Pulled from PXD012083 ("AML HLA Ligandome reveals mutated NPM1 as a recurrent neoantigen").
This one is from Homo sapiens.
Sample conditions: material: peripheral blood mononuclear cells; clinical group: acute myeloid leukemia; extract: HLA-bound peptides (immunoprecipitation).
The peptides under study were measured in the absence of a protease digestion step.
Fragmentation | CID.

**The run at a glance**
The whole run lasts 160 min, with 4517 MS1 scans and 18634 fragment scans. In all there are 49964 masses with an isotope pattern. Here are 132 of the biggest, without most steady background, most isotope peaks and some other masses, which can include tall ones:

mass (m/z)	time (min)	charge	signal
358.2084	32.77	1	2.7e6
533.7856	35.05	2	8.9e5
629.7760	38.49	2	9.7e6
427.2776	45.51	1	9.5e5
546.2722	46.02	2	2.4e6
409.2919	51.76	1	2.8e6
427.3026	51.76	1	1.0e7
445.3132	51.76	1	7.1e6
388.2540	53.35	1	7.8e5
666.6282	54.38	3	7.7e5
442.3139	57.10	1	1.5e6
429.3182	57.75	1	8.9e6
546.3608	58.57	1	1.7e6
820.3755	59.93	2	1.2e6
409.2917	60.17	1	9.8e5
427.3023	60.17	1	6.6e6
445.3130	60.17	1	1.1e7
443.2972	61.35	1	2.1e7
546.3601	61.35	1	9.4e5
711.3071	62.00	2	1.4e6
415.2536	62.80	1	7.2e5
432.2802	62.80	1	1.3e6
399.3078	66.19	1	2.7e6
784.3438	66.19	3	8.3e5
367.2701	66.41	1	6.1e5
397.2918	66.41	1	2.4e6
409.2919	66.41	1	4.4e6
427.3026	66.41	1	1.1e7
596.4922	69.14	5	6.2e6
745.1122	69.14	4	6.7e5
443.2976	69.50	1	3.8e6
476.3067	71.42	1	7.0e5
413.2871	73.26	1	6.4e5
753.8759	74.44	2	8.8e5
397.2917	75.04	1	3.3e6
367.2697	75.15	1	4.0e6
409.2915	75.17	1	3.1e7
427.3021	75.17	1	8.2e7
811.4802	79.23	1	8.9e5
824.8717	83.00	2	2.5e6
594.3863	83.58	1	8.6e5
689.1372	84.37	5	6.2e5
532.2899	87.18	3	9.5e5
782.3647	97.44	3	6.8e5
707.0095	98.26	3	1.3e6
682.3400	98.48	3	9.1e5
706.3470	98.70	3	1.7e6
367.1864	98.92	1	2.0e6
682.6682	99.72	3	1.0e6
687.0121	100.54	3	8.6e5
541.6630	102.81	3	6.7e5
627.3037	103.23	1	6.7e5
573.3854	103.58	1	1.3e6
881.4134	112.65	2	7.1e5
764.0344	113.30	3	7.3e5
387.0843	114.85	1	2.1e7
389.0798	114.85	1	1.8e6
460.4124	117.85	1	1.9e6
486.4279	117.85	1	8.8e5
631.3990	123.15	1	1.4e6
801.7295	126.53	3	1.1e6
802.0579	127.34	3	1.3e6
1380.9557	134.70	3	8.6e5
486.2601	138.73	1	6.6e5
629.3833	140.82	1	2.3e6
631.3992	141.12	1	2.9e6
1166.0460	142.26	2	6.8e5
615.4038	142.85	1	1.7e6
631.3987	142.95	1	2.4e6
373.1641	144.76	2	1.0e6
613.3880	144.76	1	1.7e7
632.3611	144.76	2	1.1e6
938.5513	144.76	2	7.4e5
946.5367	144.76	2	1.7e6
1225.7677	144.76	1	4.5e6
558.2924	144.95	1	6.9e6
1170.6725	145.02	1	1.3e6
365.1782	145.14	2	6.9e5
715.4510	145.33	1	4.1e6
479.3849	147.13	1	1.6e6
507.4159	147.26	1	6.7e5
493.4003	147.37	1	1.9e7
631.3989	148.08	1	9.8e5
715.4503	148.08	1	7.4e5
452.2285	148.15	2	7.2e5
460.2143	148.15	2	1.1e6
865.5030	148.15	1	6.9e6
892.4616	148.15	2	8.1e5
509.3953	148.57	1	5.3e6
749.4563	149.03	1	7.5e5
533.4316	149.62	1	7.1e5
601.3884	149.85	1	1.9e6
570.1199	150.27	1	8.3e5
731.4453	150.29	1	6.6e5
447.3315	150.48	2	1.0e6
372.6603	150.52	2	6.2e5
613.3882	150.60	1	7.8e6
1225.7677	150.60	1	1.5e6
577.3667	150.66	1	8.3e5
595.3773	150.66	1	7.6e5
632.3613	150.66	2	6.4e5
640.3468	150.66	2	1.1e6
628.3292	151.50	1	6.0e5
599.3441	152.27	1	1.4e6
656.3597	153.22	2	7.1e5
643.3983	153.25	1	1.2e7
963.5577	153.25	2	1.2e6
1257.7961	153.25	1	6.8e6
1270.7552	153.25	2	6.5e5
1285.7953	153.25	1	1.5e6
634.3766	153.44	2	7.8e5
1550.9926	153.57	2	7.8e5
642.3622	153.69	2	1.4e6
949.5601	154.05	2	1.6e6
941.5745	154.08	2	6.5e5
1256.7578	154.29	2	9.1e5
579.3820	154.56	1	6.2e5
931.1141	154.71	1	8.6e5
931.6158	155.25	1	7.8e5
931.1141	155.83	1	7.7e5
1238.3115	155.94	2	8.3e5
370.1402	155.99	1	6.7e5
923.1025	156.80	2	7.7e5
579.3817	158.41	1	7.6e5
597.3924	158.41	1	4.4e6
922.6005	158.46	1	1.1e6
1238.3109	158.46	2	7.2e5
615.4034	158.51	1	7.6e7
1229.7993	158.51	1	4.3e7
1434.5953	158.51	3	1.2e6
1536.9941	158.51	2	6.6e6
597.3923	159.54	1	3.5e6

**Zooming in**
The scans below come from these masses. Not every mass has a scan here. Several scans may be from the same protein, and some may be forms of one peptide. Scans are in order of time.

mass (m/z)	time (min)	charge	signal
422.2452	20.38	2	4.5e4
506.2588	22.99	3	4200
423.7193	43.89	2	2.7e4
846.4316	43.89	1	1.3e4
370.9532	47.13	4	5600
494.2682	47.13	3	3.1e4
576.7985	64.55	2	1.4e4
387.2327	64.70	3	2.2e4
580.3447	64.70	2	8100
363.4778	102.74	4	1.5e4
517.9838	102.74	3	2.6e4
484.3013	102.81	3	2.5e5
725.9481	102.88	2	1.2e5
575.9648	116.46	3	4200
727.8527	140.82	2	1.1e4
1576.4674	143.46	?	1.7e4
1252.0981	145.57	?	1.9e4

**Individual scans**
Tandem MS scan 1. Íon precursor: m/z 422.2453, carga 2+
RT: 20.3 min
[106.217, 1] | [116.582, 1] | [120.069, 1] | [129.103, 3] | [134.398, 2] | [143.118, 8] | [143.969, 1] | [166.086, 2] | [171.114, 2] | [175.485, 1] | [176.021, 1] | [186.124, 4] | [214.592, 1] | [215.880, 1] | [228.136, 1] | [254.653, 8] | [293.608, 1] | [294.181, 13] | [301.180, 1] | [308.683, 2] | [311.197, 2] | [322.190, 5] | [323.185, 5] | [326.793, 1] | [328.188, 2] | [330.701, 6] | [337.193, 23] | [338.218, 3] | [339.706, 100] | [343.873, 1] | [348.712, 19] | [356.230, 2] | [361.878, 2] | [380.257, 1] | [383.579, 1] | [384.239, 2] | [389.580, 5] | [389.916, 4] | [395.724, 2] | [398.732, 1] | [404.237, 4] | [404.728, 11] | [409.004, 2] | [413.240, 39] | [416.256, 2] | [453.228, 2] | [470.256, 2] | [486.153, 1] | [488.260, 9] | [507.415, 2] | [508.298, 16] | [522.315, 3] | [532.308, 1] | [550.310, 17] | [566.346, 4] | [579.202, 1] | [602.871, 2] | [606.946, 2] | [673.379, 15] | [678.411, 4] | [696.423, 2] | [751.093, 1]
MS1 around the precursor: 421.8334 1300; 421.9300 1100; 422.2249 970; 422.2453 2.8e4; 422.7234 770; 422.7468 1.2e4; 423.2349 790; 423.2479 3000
Call: GLGKGHKF
Conf.: firm
Source protein: Large ribosomal subunit protein eL15 (RPL15, P61313)
Ions assigned:
143.118 → a2
166.086 → y1
171.114 → b2
186.124 → int. GK
228.136 → b3
294.181 → y2
308.683 → y5^2
323.185 → int. KGH
330.701 → b7-H2O^2
337.193 → y6^2
338.218 → b4-H2O
339.706 → b7^2
356.230 → b4
413.240 → p-H2O^2
488.260 → y4
522.315 → a6
550.310 → b6
673.379 → y6
678.411 → b7

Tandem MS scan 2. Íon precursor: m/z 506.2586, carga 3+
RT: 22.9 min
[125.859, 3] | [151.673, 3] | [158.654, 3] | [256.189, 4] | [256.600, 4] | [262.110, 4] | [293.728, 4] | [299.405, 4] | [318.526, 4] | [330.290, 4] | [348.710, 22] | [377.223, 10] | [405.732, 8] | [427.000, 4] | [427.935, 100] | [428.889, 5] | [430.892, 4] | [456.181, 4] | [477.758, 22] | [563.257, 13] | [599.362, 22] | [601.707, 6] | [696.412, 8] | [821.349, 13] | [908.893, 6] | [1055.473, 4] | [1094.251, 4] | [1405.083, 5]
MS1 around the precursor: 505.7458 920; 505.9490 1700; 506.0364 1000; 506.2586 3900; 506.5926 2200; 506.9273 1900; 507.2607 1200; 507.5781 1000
Call: RGFSDSGGGPPAKQR
Conf.: good
Source protein: Pinin (PNN, Q9H307)
Ions assigned:
348.710 → y6^2
377.223 → y7^2
405.732 → y8^2
477.758 → y10^2
563.257 → b5
599.362 → y5
696.412 → y6
821.349 → b9

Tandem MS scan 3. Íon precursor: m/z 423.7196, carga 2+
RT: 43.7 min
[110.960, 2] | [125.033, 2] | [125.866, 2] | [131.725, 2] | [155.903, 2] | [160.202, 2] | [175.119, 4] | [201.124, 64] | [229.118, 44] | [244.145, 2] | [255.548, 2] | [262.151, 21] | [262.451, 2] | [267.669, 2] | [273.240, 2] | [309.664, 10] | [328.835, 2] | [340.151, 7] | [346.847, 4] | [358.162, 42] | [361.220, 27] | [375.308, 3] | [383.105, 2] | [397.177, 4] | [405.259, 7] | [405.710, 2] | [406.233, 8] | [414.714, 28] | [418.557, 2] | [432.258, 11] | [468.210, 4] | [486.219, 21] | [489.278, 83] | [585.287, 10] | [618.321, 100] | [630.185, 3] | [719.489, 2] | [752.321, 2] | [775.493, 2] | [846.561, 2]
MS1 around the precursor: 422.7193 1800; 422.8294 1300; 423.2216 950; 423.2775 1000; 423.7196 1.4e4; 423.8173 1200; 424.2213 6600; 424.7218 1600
Call: DLEGAVSR
Conf.: firm
Source protein: Pinin (PNN, Q9H307)
Ions assigned:
175.119 → y1
201.124 → a2
229.118 → b2
262.151 → y2
309.664 → y6^2
340.151 → b3-H2O
358.162 → b3
361.220 → y3
414.714 → p-H2O^2
432.258 → y4
468.210 → b5-H2O
486.219 → b5
489.278 → y5
585.287 → b6
618.321 → y6

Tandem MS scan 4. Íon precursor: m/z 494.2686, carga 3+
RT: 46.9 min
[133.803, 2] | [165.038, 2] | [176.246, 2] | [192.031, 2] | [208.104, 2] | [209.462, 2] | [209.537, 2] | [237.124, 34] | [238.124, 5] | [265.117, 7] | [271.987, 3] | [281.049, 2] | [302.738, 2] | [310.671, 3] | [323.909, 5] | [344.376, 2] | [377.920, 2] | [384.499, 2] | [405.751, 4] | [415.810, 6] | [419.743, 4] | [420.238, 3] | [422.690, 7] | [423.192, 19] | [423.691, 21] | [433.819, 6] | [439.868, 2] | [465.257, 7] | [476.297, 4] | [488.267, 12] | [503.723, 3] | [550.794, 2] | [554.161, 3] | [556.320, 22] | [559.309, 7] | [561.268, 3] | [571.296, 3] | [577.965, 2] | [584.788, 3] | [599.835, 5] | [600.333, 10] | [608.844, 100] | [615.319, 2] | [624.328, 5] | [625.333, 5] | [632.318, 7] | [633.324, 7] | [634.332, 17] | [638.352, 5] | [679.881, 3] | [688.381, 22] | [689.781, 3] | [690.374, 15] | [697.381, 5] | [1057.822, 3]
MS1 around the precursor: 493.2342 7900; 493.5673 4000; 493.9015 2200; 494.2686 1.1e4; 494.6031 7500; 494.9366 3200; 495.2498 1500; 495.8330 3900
Call: TYVTPRRPFEKS
Conf.: good
Source protein: Small ribosomal subunit protein uS4 (RPS9, P46781)
Ions assigned:
237.124 → a2
265.117 → b2
488.267 → p-H2O^3
550.794 → b9-H2O^2
559.309 → y9^2
599.835 → y10-H2O^2
600.333 → y10-NH3^2
608.844 → y10^2
615.319 → b10-H2O^2
624.328 → b10^2
688.381 → b11^2
690.374 → y11^2

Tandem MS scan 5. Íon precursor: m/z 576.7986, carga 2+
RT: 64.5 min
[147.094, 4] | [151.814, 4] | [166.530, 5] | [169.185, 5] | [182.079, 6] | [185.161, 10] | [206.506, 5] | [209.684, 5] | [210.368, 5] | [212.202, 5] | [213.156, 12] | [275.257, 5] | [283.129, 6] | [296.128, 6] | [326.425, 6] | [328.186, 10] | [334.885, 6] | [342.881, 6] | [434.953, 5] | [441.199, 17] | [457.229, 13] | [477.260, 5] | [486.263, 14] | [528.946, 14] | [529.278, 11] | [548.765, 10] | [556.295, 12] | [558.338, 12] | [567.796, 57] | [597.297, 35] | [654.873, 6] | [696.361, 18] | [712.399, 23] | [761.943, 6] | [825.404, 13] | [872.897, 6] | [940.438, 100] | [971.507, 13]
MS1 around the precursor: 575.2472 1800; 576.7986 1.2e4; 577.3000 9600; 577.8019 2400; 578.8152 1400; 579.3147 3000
Call: VIDEVRTGTY
Conf.: firm
Source protein: Tubulin alpha-1B chain (TUBA1B, P68363) (or a close relative)
Ions assigned:
182.079 → y1
185.161 → a2
213.156 → b2
283.129 → y2
328.186 → b3
441.199 → y4
457.229 → b4
477.260 → b9-H2O^2
486.263 → b9^2
556.295 → b5
567.796 → p-H2O^2
597.297 → y5
696.361 → y6
712.399 → b6
825.404 → y7
940.438 → y8
971.507 → b9

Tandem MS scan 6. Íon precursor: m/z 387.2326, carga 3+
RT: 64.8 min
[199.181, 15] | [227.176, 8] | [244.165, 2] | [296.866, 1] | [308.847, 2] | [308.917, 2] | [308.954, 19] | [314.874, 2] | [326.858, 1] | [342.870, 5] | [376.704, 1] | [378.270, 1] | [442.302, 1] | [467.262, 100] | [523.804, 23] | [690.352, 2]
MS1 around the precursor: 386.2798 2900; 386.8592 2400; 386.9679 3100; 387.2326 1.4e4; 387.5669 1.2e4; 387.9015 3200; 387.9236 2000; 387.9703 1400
Call: LLYRGDVVPK
Conf.: good
Source protein: Tubulin alpha-1B chain (TUBA1B, P68363) (or a close relative)
Ions assigned:
199.181 → a2
227.176 → b2
244.165 → y2
442.302 → y4
467.262 → y8^2
523.804 → y9^2

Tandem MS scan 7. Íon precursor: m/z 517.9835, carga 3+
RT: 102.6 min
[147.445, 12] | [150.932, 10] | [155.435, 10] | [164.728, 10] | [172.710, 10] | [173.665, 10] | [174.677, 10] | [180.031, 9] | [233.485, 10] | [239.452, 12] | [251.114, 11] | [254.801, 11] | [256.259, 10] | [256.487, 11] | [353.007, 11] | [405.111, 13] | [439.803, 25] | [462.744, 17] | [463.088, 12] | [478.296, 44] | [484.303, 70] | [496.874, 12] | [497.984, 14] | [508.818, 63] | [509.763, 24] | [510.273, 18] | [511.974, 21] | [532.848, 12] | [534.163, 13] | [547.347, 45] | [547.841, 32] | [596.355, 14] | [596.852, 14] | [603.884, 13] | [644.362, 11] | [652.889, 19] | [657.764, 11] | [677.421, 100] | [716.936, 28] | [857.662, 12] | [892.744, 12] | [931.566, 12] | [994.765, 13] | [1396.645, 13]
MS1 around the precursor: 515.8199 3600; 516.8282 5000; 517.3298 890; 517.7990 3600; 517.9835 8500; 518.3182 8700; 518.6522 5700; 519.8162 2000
Call: TPFLVVRHQLLKT
Conf.: firm
Source protein: Cytochrome c oxidase subunit 7C, mitochondrial (COX7C, P15954)
Ions assigned:
484.303 → y12^3
511.974 → p-H2O^3
547.347 → y9^2
596.355 → b10^2
596.852 → b10^2 isotope
603.884 → y10^2
652.889 → b11^2
677.421 → y11^2
716.936 → b12^2

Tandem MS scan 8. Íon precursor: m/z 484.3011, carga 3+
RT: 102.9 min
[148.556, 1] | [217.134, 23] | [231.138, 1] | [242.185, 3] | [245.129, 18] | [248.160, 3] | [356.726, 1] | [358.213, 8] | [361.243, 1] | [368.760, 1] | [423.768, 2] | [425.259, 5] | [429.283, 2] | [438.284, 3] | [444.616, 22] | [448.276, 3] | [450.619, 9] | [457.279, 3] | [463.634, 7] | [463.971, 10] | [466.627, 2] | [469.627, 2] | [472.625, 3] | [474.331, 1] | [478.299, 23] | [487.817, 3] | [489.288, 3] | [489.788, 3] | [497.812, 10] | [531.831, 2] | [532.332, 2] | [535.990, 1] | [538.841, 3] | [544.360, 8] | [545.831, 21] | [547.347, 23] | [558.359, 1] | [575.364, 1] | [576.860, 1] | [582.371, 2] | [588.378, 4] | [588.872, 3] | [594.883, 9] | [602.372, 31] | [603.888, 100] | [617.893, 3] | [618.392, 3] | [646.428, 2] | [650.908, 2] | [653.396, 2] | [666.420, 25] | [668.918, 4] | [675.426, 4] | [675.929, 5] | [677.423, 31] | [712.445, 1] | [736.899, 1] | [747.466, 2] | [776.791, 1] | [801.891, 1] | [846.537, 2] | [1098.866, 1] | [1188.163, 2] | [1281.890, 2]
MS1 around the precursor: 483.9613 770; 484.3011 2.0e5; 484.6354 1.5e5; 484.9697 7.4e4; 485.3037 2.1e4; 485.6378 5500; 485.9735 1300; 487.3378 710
Compared with scan 7, this peptide measures about 101.05 Da lighter. Recurring here: that scan's y9^2, y10^2 and y11^2. Shifted by that mass, divided by the ion's charge: that scan's b10^2 to 545.831 (b9^2 here), b11^2 to 602.372 (b10^2 here), b12^2 to 666.420 (b11^2 here).
Call: PFLVVRHQLLKT
Conf.: firm
Source protein: Cytochrome c oxidase subunit 7C, mitochondrial (COX7C, P15954)
Ions assigned:
217.134 → a2
242.185 → int. LK
245.129 → b2
248.160 → y2
356.726 → b6^2
358.213 → b3
361.243 → y3
425.259 → b7^2
429.283 → a4
448.276 → y7^2
457.279 → b4
474.331 → y4
478.299 → p-H2O^3
489.288 → b8^2
489.788 → b8^2 isotope
497.812 → y8^2
545.831 → b9^2
547.347 → y9^2
594.883 → y10-H2O^2
602.372 → b10^2
603.888 → y10^2
666.420 → b11^2
677.423 → y11^2
712.445 → b6

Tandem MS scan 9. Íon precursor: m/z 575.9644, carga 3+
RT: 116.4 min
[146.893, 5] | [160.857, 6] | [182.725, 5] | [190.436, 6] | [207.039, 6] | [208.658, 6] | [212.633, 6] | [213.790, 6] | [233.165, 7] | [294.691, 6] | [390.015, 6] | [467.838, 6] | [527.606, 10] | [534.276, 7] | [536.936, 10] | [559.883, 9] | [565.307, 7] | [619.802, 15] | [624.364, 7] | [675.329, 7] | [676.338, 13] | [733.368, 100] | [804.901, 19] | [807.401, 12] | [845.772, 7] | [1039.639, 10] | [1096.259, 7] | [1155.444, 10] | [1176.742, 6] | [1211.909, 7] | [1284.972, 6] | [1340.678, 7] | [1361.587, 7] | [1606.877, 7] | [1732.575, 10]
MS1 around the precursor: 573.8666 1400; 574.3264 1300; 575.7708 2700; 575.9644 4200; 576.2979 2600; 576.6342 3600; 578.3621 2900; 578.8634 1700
Call: unassigned

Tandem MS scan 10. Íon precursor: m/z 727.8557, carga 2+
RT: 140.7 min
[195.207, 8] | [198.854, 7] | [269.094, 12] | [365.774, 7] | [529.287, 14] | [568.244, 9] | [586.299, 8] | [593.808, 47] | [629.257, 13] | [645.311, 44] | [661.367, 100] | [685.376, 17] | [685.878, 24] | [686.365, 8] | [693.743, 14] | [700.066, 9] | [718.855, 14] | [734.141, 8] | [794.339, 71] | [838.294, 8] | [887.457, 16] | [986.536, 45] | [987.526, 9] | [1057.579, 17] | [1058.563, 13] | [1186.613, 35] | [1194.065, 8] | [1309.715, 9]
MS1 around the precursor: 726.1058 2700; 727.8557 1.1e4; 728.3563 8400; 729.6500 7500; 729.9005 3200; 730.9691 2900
Call: KGNFTLPEVAECF
Conf.: good
Source protein: Heterogeneous nuclear ribonucleoprotein U (HNRNPU, Q00839)
Ions assigned:
269.094 → y2
529.287 → b10^2
568.244 → y5
593.808 → b11^2
629.257 → int. PEVAEC
645.311 → b12^2
661.367 → b6
718.855 → p-H2O^2
794.339 → y7
887.457 → b8
986.536 → b9
1057.579 → b10
1186.613 → b11

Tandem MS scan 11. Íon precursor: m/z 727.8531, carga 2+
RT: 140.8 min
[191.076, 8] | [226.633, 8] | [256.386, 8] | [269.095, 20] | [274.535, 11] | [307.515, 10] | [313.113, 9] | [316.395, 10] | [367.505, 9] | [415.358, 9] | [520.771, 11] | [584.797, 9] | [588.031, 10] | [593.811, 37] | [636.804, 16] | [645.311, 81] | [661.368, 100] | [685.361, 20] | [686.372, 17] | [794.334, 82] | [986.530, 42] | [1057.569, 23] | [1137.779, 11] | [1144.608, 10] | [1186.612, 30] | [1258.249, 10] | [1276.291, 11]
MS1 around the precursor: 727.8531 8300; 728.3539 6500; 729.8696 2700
The same precursor as scan 10 and at about the same time. Shared peaks include scan 10's b6, b9, b10, b11, b11^2, b12^2, y2 and y7.
Call: KGNFTLPEVAECF
Conf.: good
Source protein: Heterogeneous nuclear ribonucleoprotein U (HNRNPU, Q00839)
Ions assigned:
269.095 → y2
520.771 → b10-NH3^2
584.797 → b11-H2O^2
593.811 → b11^2
636.804 → b12-NH3^2
645.311 → b12^2
661.368 → b6
794.334 → y7
986.530 → b9
1057.569 → b10
1186.612 → b11

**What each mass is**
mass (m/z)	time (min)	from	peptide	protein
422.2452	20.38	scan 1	GLGKGHKF	RPL15
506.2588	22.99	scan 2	RGFSDSGGGPPAKQR	PNN
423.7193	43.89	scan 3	DLEGAVSR	PNN
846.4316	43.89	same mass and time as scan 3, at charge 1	DLEGAVSR	PNN
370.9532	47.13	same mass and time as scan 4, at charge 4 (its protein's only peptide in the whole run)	TYVTPRRPFEKS	RPS9 (rests on one peptide)
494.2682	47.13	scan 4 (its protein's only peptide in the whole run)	TYVTPRRPFEKS	RPS9 (rests on one peptide)
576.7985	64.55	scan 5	VIDEVRTGTY	TUBA1B (or a close relative)
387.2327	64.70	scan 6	LLYRGDVVPK	TUBA1B (or a close relative)
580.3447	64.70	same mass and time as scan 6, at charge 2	LLYRGDVVPK	TUBA1B (or a close relative)
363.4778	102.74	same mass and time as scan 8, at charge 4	PFLVVRHQLLKT	COX7C
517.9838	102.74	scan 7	TPFLVVRHQLLKT	COX7C
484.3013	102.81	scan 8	PFLVVRHQLLKT	COX7C
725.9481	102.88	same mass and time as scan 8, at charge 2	PFLVVRHQLLKT	COX7C
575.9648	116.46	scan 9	no label	-
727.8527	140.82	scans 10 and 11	KGNFTLPEVAECF	HNRNPU
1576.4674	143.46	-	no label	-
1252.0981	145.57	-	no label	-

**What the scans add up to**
- Scans 2 and 3: 2 peptides of Pinin (PNN, Q9H307). These scans cover residues 63-85 of its 717 residues.
- Scans 5 and 6: 2 peptides of Tubulin alpha-1B chain (TUBA1B, P68363). These scans cover residues 74-83 and 317-326 of its 451 residues. Each could also come from a close relative.
- Scans 7 and 8: 2 peptides of Cytochrome c oxidase subunit 7C, mitochondrial (COX7C, P15954). These scans cover residues 51-63 of its 63 residues.